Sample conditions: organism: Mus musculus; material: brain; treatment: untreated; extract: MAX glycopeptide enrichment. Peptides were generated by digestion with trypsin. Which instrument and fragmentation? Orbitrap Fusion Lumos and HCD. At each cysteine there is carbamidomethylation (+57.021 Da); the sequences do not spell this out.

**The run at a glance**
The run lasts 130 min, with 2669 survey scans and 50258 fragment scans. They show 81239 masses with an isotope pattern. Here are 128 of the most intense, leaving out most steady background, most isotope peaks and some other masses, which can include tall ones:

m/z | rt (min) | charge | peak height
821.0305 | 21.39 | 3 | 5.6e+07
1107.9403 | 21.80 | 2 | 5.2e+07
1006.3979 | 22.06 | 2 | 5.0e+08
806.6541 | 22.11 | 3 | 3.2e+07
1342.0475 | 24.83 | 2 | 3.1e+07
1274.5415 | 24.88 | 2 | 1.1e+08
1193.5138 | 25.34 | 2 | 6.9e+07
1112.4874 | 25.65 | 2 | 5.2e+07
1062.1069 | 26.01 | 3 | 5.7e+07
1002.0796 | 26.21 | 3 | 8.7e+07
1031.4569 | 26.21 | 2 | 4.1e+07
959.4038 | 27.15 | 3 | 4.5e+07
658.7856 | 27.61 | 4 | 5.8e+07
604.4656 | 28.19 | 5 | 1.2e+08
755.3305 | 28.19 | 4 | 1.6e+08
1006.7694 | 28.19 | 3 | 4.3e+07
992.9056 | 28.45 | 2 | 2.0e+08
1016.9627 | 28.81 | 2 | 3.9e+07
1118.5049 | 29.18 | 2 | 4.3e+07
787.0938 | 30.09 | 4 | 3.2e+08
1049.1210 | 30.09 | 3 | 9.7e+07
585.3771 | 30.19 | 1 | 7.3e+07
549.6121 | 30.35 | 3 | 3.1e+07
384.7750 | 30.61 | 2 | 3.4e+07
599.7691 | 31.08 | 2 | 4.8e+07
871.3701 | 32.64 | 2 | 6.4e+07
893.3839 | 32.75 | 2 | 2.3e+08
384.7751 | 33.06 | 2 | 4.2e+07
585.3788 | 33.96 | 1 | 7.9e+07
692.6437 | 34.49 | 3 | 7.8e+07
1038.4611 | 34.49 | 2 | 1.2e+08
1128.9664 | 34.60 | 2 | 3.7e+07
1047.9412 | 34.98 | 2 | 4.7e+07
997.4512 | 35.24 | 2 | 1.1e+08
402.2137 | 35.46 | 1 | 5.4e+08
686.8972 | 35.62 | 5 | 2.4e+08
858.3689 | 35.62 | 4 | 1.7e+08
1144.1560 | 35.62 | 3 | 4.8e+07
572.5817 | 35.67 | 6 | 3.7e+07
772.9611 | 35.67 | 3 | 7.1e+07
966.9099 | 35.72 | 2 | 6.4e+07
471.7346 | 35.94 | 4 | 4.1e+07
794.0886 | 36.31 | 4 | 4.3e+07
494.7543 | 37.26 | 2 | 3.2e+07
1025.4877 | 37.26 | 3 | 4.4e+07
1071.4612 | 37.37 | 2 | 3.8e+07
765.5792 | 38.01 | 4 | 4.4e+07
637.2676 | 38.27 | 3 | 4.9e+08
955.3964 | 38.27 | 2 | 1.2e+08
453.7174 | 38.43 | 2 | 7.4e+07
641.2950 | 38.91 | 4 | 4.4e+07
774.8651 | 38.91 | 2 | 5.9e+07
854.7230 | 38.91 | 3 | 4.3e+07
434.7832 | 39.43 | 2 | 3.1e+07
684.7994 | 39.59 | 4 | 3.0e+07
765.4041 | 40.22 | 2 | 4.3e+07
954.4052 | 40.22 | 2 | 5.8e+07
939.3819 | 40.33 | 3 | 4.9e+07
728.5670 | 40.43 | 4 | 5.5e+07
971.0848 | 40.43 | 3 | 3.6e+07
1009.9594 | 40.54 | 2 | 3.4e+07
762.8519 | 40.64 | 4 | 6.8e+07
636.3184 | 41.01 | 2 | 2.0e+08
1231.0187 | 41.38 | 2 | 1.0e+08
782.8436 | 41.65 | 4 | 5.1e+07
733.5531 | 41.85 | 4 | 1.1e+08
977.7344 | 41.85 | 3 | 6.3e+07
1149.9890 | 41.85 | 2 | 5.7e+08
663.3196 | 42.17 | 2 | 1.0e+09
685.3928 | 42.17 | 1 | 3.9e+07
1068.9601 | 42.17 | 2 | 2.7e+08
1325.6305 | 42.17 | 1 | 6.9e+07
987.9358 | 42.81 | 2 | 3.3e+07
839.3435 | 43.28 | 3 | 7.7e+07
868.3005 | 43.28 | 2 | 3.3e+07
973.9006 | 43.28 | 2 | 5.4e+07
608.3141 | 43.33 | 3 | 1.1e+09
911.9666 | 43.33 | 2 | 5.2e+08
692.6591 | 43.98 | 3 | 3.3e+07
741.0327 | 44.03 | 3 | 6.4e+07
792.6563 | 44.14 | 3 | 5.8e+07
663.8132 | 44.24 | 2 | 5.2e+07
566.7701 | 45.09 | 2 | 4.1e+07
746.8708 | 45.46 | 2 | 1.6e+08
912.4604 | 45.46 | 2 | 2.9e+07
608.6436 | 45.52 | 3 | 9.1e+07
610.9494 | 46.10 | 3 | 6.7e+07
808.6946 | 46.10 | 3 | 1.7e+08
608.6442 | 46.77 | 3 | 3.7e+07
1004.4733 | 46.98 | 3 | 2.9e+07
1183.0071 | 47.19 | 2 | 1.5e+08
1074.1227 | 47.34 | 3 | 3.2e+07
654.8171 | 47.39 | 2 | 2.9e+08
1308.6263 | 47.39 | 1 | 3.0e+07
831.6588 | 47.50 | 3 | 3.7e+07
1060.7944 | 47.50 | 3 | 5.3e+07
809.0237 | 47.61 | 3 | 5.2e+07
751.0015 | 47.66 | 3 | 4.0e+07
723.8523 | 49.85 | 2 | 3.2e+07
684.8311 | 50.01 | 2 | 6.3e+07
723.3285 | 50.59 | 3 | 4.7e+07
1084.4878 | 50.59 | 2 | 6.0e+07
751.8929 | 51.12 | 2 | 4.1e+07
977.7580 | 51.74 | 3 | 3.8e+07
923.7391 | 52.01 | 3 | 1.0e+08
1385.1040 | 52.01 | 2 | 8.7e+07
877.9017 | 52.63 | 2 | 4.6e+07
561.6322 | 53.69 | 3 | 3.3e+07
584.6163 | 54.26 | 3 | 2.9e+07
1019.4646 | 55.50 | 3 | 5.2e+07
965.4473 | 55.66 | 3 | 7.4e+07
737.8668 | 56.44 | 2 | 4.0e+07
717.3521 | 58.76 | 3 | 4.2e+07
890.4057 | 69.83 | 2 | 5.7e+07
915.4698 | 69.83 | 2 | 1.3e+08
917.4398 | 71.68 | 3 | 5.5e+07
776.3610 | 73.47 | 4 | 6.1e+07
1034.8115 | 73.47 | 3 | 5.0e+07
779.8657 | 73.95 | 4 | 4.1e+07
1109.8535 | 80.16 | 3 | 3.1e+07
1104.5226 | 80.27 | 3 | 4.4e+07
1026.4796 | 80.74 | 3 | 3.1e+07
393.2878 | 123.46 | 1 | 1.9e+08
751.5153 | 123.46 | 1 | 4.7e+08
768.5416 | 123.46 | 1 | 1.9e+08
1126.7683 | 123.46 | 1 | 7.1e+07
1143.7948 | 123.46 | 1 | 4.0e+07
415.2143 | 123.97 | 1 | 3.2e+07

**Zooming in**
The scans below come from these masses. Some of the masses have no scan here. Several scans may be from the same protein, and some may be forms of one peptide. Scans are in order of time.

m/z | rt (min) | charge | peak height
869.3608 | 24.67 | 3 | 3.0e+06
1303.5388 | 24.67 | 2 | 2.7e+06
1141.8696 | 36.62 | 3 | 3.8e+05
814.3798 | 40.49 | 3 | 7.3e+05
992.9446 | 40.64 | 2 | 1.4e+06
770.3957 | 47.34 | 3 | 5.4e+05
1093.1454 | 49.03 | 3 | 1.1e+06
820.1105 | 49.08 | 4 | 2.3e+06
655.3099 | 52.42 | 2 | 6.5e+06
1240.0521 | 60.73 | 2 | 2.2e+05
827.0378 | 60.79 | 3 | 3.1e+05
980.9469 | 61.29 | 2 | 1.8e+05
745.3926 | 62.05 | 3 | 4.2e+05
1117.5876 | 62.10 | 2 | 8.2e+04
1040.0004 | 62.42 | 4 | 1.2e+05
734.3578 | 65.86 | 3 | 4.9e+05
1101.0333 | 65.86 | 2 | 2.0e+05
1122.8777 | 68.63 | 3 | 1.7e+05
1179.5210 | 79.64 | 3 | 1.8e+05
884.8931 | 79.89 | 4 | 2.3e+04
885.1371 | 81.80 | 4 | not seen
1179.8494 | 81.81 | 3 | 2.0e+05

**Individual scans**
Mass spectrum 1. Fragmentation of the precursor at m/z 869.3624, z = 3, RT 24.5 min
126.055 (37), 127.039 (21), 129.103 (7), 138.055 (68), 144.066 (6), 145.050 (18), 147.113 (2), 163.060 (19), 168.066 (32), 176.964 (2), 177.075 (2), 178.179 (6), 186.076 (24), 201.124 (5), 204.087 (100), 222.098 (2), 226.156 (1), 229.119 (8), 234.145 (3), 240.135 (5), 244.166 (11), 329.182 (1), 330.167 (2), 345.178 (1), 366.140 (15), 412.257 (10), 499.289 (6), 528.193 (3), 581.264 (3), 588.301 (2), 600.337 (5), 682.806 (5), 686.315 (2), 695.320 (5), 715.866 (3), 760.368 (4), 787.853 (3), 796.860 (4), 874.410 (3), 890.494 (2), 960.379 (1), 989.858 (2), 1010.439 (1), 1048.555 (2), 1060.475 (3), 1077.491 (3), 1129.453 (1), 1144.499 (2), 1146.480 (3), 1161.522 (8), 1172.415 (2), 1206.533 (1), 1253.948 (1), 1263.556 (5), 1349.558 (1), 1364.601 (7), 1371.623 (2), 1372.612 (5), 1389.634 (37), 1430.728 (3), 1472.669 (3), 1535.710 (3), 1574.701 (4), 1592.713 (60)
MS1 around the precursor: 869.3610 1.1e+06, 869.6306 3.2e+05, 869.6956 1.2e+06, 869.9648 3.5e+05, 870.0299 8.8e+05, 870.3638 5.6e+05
Matched peaks: 147.113 y1+, 244.166 y2+, 412.257 y4+, 499.289 y5+, 600.337 y6+, 760.368 y7+, 874.410 y8+, 1060.475 y10+, 1161.522 y11+, 581.264 y11++, 229.119 b2+, 330.167 b3+, 1146.480 b11+, 129.103 y1-H2O+, 226.156 y2-H2O+, 1144.499 y11-NH3+, 960.379 b9-H2O+, 1129.453 b11-NH3+, 201.124 a2+, 138.055 oxonium HexNAc fragment, 144.066 oxonium HexNAc fragment, 168.066 oxonium HexNAc-2H2O, 186.076 oxonium HexNAc-H2O, 204.087 oxonium HexNAc, 366.140 oxonium HexHexNAc, 528.193 oxonium Hex2HexNAc, 695.320 Y0++, 796.860 Y1++, 1389.634 Y0+, 1592.713 Y1+
Candidates, best first: {"VETGEN[Glycan:HexNAc2Hex5]CTSPAPK": 0.90}
Source protein: Inositol 1,4,5-trisphosphate-gated calcium channel ITPR1 (Itpr1, P11881)

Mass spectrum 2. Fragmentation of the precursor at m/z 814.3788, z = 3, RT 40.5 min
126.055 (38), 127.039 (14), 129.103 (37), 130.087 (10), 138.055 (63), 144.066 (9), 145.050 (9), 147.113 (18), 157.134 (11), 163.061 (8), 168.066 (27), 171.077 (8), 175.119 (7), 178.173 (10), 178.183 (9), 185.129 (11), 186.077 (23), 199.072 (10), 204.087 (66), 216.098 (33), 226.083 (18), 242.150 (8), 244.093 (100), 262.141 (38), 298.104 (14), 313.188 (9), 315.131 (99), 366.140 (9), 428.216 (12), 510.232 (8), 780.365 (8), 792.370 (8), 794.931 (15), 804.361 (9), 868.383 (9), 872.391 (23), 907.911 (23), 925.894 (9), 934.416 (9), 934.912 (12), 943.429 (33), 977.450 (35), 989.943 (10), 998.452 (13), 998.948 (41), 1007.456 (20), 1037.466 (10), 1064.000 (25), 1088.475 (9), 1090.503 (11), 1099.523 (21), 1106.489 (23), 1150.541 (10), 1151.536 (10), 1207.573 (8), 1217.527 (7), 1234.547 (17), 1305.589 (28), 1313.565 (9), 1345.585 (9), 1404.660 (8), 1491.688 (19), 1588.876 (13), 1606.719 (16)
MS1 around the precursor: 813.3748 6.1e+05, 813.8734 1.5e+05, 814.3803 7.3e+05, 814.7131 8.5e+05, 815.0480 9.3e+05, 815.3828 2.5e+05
Matched peaks: 147.113 y1+, 262.141 y2+, 792.370 y6+, 977.450 y8+, 1106.489 y9+, 1234.547 y10+, 1305.589 y11+, 1404.660 y12+, 1491.688 y13+, 1606.719 y14+, 872.391 y15++, 907.911 y16++, 943.429 y17++, 1007.456 y18++, 1064.000 y19++, 1099.523 y20++, 244.093 b2+, 315.131 b3+, 428.216 b4+, 1037.466 b10+, 1207.573 b12+, 1090.503 b20++, 129.103 y1-H2O+, 130.087 y1-NH3+, 1088.475 y9-H2O+, 1217.527 y10-NH3+, 934.416 y17-H2O++, 934.912 y17-NH3++, 998.452 y18-H2O++, 998.948 y18-NH3++, 226.083 b2-H2O+, 298.104 b3-NH3+, 510.232 b10-H2O++, 216.098 a2+, 157.134 int. AI-CO, 185.129 int. AI, 242.150 int. IQ, 313.188 int. AIQ
Candidates, best first: {"NEAIQAAHDSVAQEGQCRVDDK": 0.99}
Source protein: Ubiquitin carboxyl-terminal hydrolase isozyme L1 (Uchl1, Q9R0P9)

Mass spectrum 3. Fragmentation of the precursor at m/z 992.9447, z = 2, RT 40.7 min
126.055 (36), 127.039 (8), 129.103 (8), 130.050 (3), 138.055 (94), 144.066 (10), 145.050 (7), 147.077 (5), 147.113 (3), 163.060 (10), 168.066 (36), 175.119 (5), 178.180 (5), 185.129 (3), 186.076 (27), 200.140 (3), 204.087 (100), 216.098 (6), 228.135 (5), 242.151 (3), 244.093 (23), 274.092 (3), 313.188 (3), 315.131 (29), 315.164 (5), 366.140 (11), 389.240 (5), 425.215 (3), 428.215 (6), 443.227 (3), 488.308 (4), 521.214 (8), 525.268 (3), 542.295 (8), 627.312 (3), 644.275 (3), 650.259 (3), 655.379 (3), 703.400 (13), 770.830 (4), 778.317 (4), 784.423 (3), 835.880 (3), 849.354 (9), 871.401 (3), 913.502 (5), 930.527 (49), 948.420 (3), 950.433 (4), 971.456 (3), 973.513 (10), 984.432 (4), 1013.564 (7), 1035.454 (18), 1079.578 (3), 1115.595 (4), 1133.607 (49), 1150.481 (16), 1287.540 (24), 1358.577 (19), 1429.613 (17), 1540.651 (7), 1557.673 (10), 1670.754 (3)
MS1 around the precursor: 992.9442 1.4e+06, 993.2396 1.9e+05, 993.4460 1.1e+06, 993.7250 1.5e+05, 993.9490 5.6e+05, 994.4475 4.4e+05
Against scan 2, the neutral mass is about 456.24 Da lighter. Recurring here: that scan's b2+, b3+ and b4+. Shifted by that mass: that scan's y8+ to 521.214 (y4+ here), y9+ to 650.259 (y5+ here), y10+ to 778.317 (y6+ here), y11+ to 849.354 (y7+ here), y12+ to 948.420 (y8+ here).
Matched peaks: 175.119 y1+, 521.214 y4+, 650.259 y5+, 778.317 y6+, 849.354 y7+, 948.420 y8+, 1035.454 y9+, 1150.481 y10+, 1287.540 y11+, 644.275 y11++, 1358.577 y12+, 1429.613 y13+, 1557.673 y14+, 1670.754 y15+, 835.880 y15++, 871.401 y16++, 244.093 b2+, 315.131 b3+, 428.215 b4+, 627.312 b6+, 950.433 b9+, 1540.651 y14-NH3+, 770.830 y14-NH3++, 216.098 a2+, 984.432 prec-NH3++, 313.188 int. AIQ
Candidates, best first: {"NEAIQAAHDSVAQEGQ[Deamidated]CR": 0.95}
Source protein: Ubiquitin carboxyl-terminal hydrolase isozyme L1 (Uchl1, Q9R0P9)

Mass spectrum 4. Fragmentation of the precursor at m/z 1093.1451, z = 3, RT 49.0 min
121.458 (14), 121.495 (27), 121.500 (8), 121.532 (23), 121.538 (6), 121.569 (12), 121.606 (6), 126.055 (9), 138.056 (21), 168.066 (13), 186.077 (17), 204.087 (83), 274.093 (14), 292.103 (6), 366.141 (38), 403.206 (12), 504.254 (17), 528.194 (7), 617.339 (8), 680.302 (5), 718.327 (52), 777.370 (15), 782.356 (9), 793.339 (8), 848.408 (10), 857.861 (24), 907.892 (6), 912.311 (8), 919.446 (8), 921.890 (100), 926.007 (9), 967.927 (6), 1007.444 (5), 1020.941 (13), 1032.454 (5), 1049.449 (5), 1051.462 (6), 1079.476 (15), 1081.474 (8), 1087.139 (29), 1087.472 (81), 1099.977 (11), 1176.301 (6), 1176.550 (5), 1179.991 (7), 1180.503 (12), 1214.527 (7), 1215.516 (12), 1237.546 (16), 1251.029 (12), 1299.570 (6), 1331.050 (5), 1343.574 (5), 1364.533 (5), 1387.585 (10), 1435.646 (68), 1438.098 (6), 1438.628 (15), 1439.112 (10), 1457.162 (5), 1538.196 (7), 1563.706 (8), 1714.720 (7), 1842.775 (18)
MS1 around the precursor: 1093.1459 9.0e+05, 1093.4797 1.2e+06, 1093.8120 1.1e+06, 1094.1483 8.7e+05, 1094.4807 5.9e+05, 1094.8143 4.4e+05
Matched peaks: 403.206 y4+, 504.254 y5+, 617.339 y6+, 777.370 y7+, 848.408 y8+, 919.446 y9+, 1079.476 y10+, 1237.546 y12+, 1435.646 y14+, 718.327 y14++, 1563.706 y15+, 782.356 y15++, 967.927 y18++, 1032.454 y19++, 1299.570 y23++, 1007.444 y27+++, 680.302 b7+, 1051.462 b10+, 1214.527 b11+, 1343.574 b12+, 793.339 b14++, 1714.720 b15+, 857.861 b15++, 1842.775 b16+, 921.890 b16++, 1020.941 b18++, 1049.449 b19++, 1099.977 b20++, 1179.991 b21++, 1215.516 b22++, 1251.029 b23++, 1331.050 b24++, 1387.585 b25++, 1438.098 b26++, 1087.139 prec-H2O+++, 1087.472 prec-NH3+++
Candidates, best first: {"AADAHVDAHYYEQNEQPTGTCAACITGGNR": 0.99}
Source protein: Adenosine kinase (Adk, P55264)

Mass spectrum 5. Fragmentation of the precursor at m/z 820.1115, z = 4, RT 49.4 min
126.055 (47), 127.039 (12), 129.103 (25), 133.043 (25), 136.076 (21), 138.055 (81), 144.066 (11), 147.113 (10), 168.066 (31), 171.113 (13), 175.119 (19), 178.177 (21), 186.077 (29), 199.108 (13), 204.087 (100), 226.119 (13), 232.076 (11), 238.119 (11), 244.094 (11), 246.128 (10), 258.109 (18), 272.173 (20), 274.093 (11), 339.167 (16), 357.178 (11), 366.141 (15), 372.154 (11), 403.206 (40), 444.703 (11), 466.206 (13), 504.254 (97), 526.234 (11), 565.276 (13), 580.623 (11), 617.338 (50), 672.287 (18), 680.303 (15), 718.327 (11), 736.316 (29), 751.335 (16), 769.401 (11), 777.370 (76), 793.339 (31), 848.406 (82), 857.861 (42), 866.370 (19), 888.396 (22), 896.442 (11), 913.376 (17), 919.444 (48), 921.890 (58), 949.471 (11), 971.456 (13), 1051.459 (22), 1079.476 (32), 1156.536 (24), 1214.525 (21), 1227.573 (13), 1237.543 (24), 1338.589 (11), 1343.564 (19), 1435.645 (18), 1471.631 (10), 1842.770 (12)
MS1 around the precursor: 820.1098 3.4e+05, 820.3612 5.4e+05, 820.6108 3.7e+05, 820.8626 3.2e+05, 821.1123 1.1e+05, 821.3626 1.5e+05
The same neutral mass as scan 4, in a different charge state and at about the same time. Shared peaks include that scan's y6+, y7+, y8+, y9+, y10+, y12+, y14+ and y14++.
Matched peaks: 175.119 y1+, 403.206 y4+, 504.254 y5+, 617.338 y6+, 777.370 y7+, 848.406 y8+, 919.444 y9+, 1079.476 y10+, 1237.543 y12+, 1338.589 y13+, 1435.645 y14+, 718.327 y14++, 258.109 b3+, 466.206 b5+, 565.276 b6+, 680.303 b7+, 751.335 b8+, 888.396 b9+, 444.703 b9++, 1051.459 b10+, 526.234 b10++, 1214.525 b11+, 1343.564 b12+, 672.287 b12++, 1471.631 b13+, 736.316 b13++, 793.339 b14++, 857.861 b15++, 1842.770 b16+, 921.890 b16++, 913.376 b16-NH3++, 171.113 int. PT-CO, 199.108 int. PT, 226.119 int. QP, 232.076 int. CA, 244.094 int. NE, 357.178 int. PTGT, 372.154 int. EQN, 133.043 imm. C(cam), 136.076 imm. Y
Candidates, best first: {"AADAHVDAHYYEQNEQPTGTCAACITGGNR": 0.99}
Source protein: Adenosine kinase (Adk, P55264)

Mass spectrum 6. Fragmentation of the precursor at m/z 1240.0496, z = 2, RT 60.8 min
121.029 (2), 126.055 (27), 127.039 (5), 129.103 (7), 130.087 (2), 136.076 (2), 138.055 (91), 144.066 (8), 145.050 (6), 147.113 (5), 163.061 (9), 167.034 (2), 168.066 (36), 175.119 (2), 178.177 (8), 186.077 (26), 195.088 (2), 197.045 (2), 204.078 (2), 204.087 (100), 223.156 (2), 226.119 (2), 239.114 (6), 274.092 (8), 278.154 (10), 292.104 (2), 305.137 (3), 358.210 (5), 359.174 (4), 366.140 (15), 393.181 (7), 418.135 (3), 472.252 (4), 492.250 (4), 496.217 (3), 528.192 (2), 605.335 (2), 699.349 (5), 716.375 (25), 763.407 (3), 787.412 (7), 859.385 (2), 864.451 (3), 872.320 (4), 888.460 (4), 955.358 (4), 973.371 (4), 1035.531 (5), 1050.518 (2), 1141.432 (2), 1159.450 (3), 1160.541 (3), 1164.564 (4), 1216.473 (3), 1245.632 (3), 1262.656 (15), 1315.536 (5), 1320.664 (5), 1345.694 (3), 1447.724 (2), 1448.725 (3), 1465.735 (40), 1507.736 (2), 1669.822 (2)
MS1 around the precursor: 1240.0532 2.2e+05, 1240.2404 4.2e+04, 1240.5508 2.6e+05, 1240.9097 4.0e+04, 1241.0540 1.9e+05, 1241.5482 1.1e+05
Matched peaks: 147.113 y1+, 278.154 y2+, 393.181 y3+, 492.250 y4+, 605.335 y5+, 763.407 y7+, 864.451 y8+, 1050.518 y10+, 1164.564 y11+, 239.114 b2+, 496.217 b4+, 872.320 b7+, 973.371 b8+, 1159.450 b9+, 1216.473 b10+, 1315.536 b11+, 129.103 y1-H2O+, 130.087 y1-NH3+, 955.358 b8-H2O+, 1141.432 b9-H2O+
Candidates, best first: {"HTQESCETWGVNGETGTLVDMK": 0.90}
Source protein: T-complex protein 1 subunit gamma (Cct3, P80318)

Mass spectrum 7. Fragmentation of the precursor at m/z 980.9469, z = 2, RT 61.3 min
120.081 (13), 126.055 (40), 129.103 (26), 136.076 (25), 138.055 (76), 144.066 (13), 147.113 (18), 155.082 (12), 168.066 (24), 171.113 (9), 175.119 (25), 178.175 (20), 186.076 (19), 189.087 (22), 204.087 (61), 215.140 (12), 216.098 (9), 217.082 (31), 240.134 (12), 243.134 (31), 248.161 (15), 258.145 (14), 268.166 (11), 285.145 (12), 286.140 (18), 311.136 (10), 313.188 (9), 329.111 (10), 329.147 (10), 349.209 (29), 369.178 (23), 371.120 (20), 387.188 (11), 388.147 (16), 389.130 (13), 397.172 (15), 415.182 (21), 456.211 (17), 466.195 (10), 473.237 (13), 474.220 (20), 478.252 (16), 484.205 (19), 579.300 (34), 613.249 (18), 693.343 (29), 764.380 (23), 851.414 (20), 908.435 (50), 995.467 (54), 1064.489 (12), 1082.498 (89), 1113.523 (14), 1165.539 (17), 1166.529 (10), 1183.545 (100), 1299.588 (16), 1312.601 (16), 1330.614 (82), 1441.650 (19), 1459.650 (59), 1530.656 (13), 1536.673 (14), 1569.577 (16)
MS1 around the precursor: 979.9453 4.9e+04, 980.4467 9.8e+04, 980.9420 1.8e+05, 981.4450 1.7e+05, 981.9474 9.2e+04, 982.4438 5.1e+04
Matched peaks: none
Candidates, best first: not identified
A peptide near this m/z would explain some peaks: SENGLEFTSSGSANTETTK, 2+, precursor 980.45. Ions: 147.113 y1+, 217.082 b2+, 248.161 y2+, 349.209 y3+, 388.147 b4+, 478.252 y4+, 579.300 y5+, 693.343 y6+, 764.380 y7+, 851.414 y8+, 908.435 y9+, 995.467 y10+, 1082.498 y11+, 1183.545 y12+, 1330.614 y13+, 1459.650 y14+

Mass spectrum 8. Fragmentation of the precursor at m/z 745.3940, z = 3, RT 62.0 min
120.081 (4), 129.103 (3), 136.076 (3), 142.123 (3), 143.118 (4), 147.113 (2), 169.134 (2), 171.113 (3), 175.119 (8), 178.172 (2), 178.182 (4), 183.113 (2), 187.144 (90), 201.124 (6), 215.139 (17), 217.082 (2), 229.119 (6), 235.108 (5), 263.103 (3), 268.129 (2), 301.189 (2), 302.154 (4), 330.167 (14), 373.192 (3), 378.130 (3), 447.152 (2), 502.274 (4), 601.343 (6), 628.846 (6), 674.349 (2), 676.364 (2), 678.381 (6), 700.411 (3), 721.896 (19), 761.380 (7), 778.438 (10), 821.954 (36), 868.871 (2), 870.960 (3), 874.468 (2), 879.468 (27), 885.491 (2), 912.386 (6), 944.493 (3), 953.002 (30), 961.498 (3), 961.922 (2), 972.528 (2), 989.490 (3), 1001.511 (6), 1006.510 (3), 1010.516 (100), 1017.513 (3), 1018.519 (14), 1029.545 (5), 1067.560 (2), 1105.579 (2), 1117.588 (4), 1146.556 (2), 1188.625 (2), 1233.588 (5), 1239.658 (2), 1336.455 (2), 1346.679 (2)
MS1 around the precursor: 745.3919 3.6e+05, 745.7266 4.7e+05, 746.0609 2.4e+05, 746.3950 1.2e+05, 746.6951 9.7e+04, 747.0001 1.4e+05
Matched peaks: 175.119 y1+, 502.274 y4+, 601.343 y5+, 700.411 y6+, 885.491 y8+, 972.528 y9+, 1029.545 y10+, 721.896 y14++, 778.438 y15++, 821.954 y16++, 879.468 y17++, 953.002 y18++, 1010.516 y19++, 215.139 b2+, 330.167 b3+, 870.960 y17-NH3++, 944.493 y18-NH3++, 1001.511 y19-H2O++, 187.144 a2+, 1117.588 prec++, 143.118 int. VA-CO, 171.113 int. VA, 183.113 int. SL-H2O, 201.124 int. SL, 229.119 int. ID, 235.108 int. DF-CO, 263.103 int. DF, 378.130 int. DFD, 120.081 imm. F
Candidates, best first: {"TIDFDSLTVGRGSGQVVAQQR": 0.99}
Source protein: Dihydropyrimidinase-related protein 2 (DPYSL2, A0A3Q1MFI5, Bos taurus)

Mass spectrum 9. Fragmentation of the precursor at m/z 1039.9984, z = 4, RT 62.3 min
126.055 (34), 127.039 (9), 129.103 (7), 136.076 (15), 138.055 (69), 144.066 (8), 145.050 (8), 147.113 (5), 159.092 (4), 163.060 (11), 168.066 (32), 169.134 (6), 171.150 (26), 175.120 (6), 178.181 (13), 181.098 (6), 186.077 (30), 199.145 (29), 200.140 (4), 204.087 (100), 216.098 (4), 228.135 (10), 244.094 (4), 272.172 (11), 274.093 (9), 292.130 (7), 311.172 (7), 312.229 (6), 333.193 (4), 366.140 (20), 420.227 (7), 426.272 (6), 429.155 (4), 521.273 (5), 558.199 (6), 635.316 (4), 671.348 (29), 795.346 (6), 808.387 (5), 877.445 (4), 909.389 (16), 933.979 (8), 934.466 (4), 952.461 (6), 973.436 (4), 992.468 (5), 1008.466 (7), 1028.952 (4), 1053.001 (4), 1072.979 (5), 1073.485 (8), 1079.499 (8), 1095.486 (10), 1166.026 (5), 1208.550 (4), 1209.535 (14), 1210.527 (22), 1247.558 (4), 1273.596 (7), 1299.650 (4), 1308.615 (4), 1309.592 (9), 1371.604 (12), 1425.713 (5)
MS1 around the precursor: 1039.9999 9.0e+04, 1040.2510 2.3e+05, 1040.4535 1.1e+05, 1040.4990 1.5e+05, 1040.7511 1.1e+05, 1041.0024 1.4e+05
Matched peaks: 147.113 y1+, 333.193 y2+, 420.227 y3+, 521.273 y4+, 635.316 y5+, 795.346 y6+, 909.389 y7+, 1008.466 y8+, 1095.486 y9+, 1210.527 y10+, 1309.592 y11+, 199.145 b2+, 312.229 b3+, 426.272 b4+, 129.103 y1-H2O+, 1209.535 y21-H2O++, 171.150 a2+, 311.172 int. NPV, 429.155 int. NPGC, 558.199 int. PGCNE, 159.092 imm. W
Candidates, best first: {"VVLNPVNAGQPLHASSHQLVDNPGCNEVN[Deamidated]SVNCNTSWK": 0.15, "VVLNPVNAGQPLHASSHQ[Deamidated]LVDNPGCNEVNSVNCNTSWK": 0.15, "VVLNPVNAGQ[Deamidated]PLHASSHQLVDNPGCNEVNSVNCNTSWK": 0.15, "VVLNPVN[Deamidated]AGQPLHASSHQLVDNPGCNEVNSVNCNTSWK": 0.15, "other": 0.40}
These differ only in where the modification sits.
Source protein: Inositol 1,4,5-trisphosphate-gated calcium channel ITPR1 (Itpr1, P11881), if the peptide is right

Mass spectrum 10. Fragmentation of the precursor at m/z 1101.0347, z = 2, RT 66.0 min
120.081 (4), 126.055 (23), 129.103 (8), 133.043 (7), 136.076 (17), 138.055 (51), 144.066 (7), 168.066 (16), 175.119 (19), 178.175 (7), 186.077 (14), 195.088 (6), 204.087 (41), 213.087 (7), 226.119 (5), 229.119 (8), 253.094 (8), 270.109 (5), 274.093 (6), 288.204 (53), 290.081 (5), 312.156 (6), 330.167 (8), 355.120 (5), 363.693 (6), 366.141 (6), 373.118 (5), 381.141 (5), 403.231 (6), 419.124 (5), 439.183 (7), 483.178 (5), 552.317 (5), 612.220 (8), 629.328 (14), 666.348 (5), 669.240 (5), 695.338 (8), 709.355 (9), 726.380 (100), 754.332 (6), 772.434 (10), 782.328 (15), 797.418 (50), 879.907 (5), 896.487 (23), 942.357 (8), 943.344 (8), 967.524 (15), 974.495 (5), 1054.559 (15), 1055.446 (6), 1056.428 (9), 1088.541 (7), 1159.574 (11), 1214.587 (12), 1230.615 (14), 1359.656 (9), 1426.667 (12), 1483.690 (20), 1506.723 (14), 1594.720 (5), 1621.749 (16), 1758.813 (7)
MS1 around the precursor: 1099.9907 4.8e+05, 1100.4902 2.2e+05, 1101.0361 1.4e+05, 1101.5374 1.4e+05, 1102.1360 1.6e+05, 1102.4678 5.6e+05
Matched peaks: 175.119 y1+, 772.434 y6+, 974.495 y8+, 1088.541 y9+, 1159.574 y10+, 1230.615 y11+, 1359.656 y12+, 1506.723 y13+, 1621.749 y14+, 1758.813 y15+, 879.907 y15++, 229.119 b2+, 330.167 b3+, 695.338 b6+, 312.156 b3-H2O+, 120.081 imm. F
Candidates, best first: {"VETLHDFEAANSDELNLQR": 0.99}
Source protein: Amphiphysin (Amph, Q7TQF7)

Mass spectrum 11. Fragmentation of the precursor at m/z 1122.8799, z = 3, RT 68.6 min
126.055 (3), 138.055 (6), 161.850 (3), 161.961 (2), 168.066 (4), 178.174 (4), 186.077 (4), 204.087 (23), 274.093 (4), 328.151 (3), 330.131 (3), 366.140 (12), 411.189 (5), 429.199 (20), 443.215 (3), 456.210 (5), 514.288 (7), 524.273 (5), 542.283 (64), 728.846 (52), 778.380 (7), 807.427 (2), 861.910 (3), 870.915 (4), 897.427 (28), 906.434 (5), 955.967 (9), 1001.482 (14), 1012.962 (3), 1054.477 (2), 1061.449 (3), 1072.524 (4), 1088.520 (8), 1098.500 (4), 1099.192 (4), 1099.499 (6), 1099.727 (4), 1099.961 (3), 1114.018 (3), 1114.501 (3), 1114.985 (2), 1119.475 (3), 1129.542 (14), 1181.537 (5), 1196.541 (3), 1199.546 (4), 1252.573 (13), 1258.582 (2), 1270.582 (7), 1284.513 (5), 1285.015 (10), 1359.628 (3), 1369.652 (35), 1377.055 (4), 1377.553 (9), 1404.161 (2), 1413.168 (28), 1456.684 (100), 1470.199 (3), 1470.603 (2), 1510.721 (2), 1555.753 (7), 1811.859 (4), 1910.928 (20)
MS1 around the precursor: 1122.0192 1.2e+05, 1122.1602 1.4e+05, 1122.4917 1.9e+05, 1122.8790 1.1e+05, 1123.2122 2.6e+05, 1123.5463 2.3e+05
Matched peaks: 1001.482 y9+, 1072.524 y10+, 1129.542 y11+, 1258.582 y12+, 1359.628 y13+, 1456.684 y14+, 728.846 y14++, 1555.753 y15+, 778.380 y15++, 1413.168 y28++, 330.131 b3+, 429.199 b4+, 542.283 b5+, 807.427 b8+, 1510.721 b15+, 1811.859 b18+, 1910.928 b19+, 1404.161 y28-H2O++, 411.189 b4-H2O+, 524.273 b5-H2O+, 514.288 a5+, 328.151 int. PTE, 456.210 int. PTEGA
Candidates, best first: {"EEAVIPPATDTGETVETAVPTEGAPVEEAEAEK": 0.90}
Source protein: Amphiphysin (Amph, Q7TQF7)

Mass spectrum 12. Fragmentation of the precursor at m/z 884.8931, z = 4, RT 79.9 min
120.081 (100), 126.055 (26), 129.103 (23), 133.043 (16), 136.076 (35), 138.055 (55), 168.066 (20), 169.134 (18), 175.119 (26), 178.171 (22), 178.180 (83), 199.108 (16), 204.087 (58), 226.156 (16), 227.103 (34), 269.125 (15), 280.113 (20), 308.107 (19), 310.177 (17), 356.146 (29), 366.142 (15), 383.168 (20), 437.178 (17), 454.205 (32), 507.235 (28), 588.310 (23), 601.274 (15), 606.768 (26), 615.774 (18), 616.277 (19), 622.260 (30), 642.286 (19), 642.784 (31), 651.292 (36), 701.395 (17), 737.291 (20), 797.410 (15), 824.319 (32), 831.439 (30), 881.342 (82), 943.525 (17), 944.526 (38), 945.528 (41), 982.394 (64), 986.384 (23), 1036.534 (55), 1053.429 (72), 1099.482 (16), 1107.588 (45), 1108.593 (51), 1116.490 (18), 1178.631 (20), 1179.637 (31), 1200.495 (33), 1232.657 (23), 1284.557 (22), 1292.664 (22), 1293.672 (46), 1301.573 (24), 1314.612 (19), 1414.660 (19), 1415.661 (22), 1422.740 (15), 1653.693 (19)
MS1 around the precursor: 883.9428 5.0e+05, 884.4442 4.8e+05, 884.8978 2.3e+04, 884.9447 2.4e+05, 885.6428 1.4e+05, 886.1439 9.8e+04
Matched peaks: 175.119 y1+, 507.235 y4+, 622.260 y5+, 737.291 y6+, 824.319 y7+, 881.342 y8+, 982.394 y9+, 1053.429 y10+, 1200.495 y11+, 1116.490 b10+, 615.774 b11++, 1301.573 b12+, 651.292 b12++, 1414.660 b13+, 986.384 b9-NH3+, 606.768 b11-H2O++, 1284.557 b12-NH3+, 642.286 b12-H2O++, 642.784 b12-NH3++, 120.081 imm. F, 133.043 imm. C(cam), 616.277 b11++ iso1, 1415.661 b13+ iso1
Candidates, best first: {"QTFTGHESDINAICFFPKGN[Deamidated]AFATGSDDATCR": 0.70, "QTFTGHESDINAICFFPKGNAFATGSDDATCR with an M+1 precursor": 0.20}
The extra dalton could be deamidation or an isotope peak.
Source protein: Uncharacterized protein (RCJMB04_6n13, Q5ZLB5, Gallus gallus)

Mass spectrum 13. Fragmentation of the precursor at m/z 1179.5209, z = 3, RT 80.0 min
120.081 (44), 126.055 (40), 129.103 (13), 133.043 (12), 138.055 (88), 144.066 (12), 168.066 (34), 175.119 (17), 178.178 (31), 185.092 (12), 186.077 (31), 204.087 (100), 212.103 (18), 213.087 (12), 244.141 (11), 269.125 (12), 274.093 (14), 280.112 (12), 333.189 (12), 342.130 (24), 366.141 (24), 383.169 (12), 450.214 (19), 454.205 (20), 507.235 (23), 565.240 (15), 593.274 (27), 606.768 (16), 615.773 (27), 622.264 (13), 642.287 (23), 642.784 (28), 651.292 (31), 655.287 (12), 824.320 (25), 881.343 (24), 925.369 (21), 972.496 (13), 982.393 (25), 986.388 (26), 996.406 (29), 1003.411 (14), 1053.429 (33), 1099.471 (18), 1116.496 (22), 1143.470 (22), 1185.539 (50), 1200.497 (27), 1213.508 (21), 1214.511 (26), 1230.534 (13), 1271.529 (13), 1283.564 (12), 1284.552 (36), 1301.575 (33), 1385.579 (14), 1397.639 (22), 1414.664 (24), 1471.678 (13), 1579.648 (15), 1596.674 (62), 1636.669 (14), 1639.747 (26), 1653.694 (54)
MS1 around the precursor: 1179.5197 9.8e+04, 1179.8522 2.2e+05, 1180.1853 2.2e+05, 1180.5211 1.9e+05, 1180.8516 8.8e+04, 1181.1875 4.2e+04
Matched peaks: 175.119 y1+, 507.235 y4+, 622.264 y5+, 824.320 y7+, 881.343 y8+, 982.393 y9+, 1053.429 y10+, 1200.497 y11+, 1271.529 y12+, 1385.579 y13+, 1003.411 b9+, 1116.496 b10+, 1230.534 b11+, 615.773 b11++, 1301.575 b12+, 651.292 b12++, 1414.664 b13+, 212.103 b2-H2O+, 213.087 b2-NH3+, 655.287 b6-NH3+, 986.388 b9-NH3+, 1099.471 b10-NH3+, 1213.508 b11-NH3+, 606.768 b11-H2O++, 1283.564 b12-H2O+, 1284.552 b12-NH3+, 642.287 b12-H2O++, 642.784 b12-NH3++, 1397.639 b13-NH3+, 120.081 imm. F, 133.043 imm. C(cam), 1214.511 b11-NH3+ iso1
Candidates, best first: {"QTFTGHESDINAICFFPKGNAFATGSDDATCR with an M+1 precursor": 0.50, "QTFTGHESDINAICFFPKGN[Deamidated]AFATGSDDATCR": 0.40}
The extra dalton could be deamidation or an isotope peak.
Source protein: Uncharacterized protein (RCJMB04_6n13, Q5ZLB5, Gallus gallus)

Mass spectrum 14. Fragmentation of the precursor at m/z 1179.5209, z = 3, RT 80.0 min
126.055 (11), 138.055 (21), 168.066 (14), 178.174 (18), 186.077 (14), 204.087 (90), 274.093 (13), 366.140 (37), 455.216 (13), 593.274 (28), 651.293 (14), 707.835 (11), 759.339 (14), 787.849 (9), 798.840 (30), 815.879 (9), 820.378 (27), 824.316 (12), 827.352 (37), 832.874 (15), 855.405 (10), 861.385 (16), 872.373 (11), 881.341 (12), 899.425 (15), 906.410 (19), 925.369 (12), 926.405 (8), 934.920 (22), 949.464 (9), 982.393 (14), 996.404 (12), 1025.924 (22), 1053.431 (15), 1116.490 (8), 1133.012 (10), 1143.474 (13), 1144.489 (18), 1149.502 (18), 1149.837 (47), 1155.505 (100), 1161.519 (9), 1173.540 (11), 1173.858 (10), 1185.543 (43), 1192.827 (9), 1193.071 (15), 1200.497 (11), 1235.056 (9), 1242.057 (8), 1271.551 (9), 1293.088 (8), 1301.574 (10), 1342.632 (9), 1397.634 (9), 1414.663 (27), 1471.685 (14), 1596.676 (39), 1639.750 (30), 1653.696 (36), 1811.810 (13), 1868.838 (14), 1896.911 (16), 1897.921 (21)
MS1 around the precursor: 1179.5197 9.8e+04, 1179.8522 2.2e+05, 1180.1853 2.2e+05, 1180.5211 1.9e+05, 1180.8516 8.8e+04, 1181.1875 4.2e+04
Matched peaks: 824.316 y7+, 881.341 y8+, 982.393 y9+, 1053.431 y10+, 1200.497 y11+, 1116.490 b10+, 1301.574 b12+, 651.293 b12++, 1414.663 b13+, 707.835 b13++, 787.849 b14++, 861.385 b15++, 1868.838 b16+, 934.920 b16++, 1397.634 b13-NH3+, 926.405 b16-NH3++, 1173.858 prec-NH3+++
Candidates, best first: {"QTFTGHESDINAICFFPKGN[Deamidated]AFATGSDDATCR": 0.65, "QTFTGHESDINAICFFPKGNAFATGSDDATCR with an M+1 precursor": 0.15, "other": 0.20}
The extra dalton could be deamidation or an isotope peak.
Source protein: Uncharacterized protein (RCJMB04_6n13, Q5ZLB5, Gallus gallus)

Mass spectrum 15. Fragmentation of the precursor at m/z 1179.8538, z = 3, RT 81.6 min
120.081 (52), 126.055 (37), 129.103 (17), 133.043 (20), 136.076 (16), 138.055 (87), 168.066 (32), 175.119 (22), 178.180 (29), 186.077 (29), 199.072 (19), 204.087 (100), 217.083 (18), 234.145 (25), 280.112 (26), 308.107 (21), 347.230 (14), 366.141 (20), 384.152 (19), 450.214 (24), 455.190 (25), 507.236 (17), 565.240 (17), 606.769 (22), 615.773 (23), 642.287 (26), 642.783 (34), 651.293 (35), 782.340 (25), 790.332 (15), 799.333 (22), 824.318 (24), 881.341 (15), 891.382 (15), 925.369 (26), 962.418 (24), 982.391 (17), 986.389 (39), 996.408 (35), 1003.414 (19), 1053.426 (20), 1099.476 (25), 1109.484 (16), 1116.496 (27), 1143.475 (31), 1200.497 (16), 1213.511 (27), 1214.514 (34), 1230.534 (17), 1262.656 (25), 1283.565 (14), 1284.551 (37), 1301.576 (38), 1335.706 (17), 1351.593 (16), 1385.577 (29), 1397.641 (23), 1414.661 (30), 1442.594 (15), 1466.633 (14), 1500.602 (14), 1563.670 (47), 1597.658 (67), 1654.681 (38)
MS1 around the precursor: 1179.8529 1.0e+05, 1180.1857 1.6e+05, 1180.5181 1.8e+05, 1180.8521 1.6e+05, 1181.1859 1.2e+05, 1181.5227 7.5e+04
Matched peaks: none
Candidates, best first: no reliable match

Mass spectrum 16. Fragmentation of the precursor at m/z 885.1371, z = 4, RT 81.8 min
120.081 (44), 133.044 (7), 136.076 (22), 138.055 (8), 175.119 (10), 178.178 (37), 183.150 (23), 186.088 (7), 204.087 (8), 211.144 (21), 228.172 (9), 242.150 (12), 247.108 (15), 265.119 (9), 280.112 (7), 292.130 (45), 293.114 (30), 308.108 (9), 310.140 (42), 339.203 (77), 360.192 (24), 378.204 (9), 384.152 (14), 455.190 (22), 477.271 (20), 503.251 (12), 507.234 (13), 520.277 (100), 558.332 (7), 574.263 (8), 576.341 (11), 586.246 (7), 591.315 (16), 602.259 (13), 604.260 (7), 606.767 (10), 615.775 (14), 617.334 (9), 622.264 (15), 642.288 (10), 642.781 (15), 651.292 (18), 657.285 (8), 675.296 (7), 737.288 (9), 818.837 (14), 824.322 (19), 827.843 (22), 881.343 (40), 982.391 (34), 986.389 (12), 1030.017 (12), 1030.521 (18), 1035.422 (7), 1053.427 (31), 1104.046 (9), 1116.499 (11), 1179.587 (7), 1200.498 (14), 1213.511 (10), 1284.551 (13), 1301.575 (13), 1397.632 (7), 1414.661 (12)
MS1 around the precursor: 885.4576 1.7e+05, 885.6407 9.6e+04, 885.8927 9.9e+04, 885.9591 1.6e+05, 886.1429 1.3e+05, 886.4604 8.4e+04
Matched peaks: 175.119 y1+, 507.234 y4+, 622.264 y5+, 737.288 y6+, 824.322 y7+, 881.343 y8+, 982.391 y9+, 1053.427 y10+, 1200.498 y11+, 1116.499 b10+, 615.775 b11++, 1301.575 b12+, 651.292 b12++, 1414.661 b13+, 1035.422 y10-H2O+, 986.389 b9-NH3+, 1213.511 b11-NH3+, 606.767 b11-H2O++, 1284.551 b12-NH3+, 642.288 b12-H2O++, 642.781 b12-NH3++, 1397.632 b13-NH3+, 120.081 imm. F, 133.044 imm. C(cam)
Candidates, best first: {"QTFTGHESDINAICFFPKGN[Deamidated]AFATGSDDATCR with an M+1 precursor": 0.60, "other": 0.40}
Source protein: Uncharacterized protein (RCJMB04_6n13, Q5ZLB5, Gallus gallus), if the peptide is right

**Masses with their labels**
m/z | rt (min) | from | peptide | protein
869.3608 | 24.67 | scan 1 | VETGEN[Glycan:HexNAc2Hex5]CTSPAPK | Itpr1
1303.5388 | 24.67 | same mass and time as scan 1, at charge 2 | VETGEN[Glycan:HexNAc2Hex5]CTSPAPK | Itpr1
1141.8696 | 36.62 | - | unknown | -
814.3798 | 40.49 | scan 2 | NEAIQAAHDSVAQEGQCRVDDK | Uchl1
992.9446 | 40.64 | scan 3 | NEAIQAAHDSVAQEGQ[Deamidated]CR | Uchl1
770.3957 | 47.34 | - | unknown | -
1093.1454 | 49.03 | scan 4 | AADAHVDAHYYEQNEQPTGTCAACITGGNR | Adk
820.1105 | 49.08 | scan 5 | AADAHVDAHYYEQNEQPTGTCAACITGGNR | Adk
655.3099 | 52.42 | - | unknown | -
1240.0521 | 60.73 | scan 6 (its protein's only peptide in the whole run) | HTQESCETWGVNGETGTLVDMK | Cct3 (rests on one peptide)
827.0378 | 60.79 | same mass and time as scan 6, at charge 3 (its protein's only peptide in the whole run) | HTQESCETWGVNGETGTLVDMK | Cct3 (rests on one peptide)
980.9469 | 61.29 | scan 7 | unknown | -
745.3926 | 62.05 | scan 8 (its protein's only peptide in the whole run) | TIDFDSLTVGRGSGQVVAQQR | DPYSL2 (rests on one peptide)
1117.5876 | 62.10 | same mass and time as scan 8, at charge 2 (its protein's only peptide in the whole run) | TIDFDSLTVGRGSGQVVAQQR | DPYSL2 (rests on one peptide)
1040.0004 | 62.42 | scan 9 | VVLNPVNAGQPLHASSHQLVDNPGCNEVN[Deamidated]SVNCNTSWK (only a guess) | Itpr1, if the peptide is right
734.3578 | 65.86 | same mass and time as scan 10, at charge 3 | VETLHDFEAANSDELNLQR | Amph
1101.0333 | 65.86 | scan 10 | VETLHDFEAANSDELNLQR | Amph
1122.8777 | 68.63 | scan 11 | EEAVIPPATDTGETVETAVPTEGAPVEEAEAEK | Amph
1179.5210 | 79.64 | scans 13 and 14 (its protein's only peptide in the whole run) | QTFTGHESDINAICFFPKGN[Deamidated]AFATGSDDATCR (uncertain) | Uncharacterized protein (Q5ZLB5) (rests on one peptide)
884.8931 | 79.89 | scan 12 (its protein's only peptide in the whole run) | QTFTGHESDINAICFFPKGN[Deamidated]AFATGSDDATCR (uncertain) | Uncharacterized protein (Q5ZLB5) (rests on one peptide)
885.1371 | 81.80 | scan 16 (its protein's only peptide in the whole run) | QTFTGHESDINAICFFPKGN[Deamidated]AFATGSDDATCR with an M+1 precursor (uncertain) | Uncharacterized protein (Q5ZLB5), if the peptide is right (rests on one peptide)
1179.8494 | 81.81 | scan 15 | unknown | -

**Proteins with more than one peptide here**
- Scans 2 and 3: 2 peptides of Ubiquitin carboxyl-terminal hydrolase isozyme L1 (Uchl1, Q9R0P9). These scans cover residues 136-157 of its 223 residues.
- Scans 10 and 11: 2 peptides of Amphiphysin (Amph, Q7TQF7). These scans cover residues 458-490 and 618-636 of its 686 residues.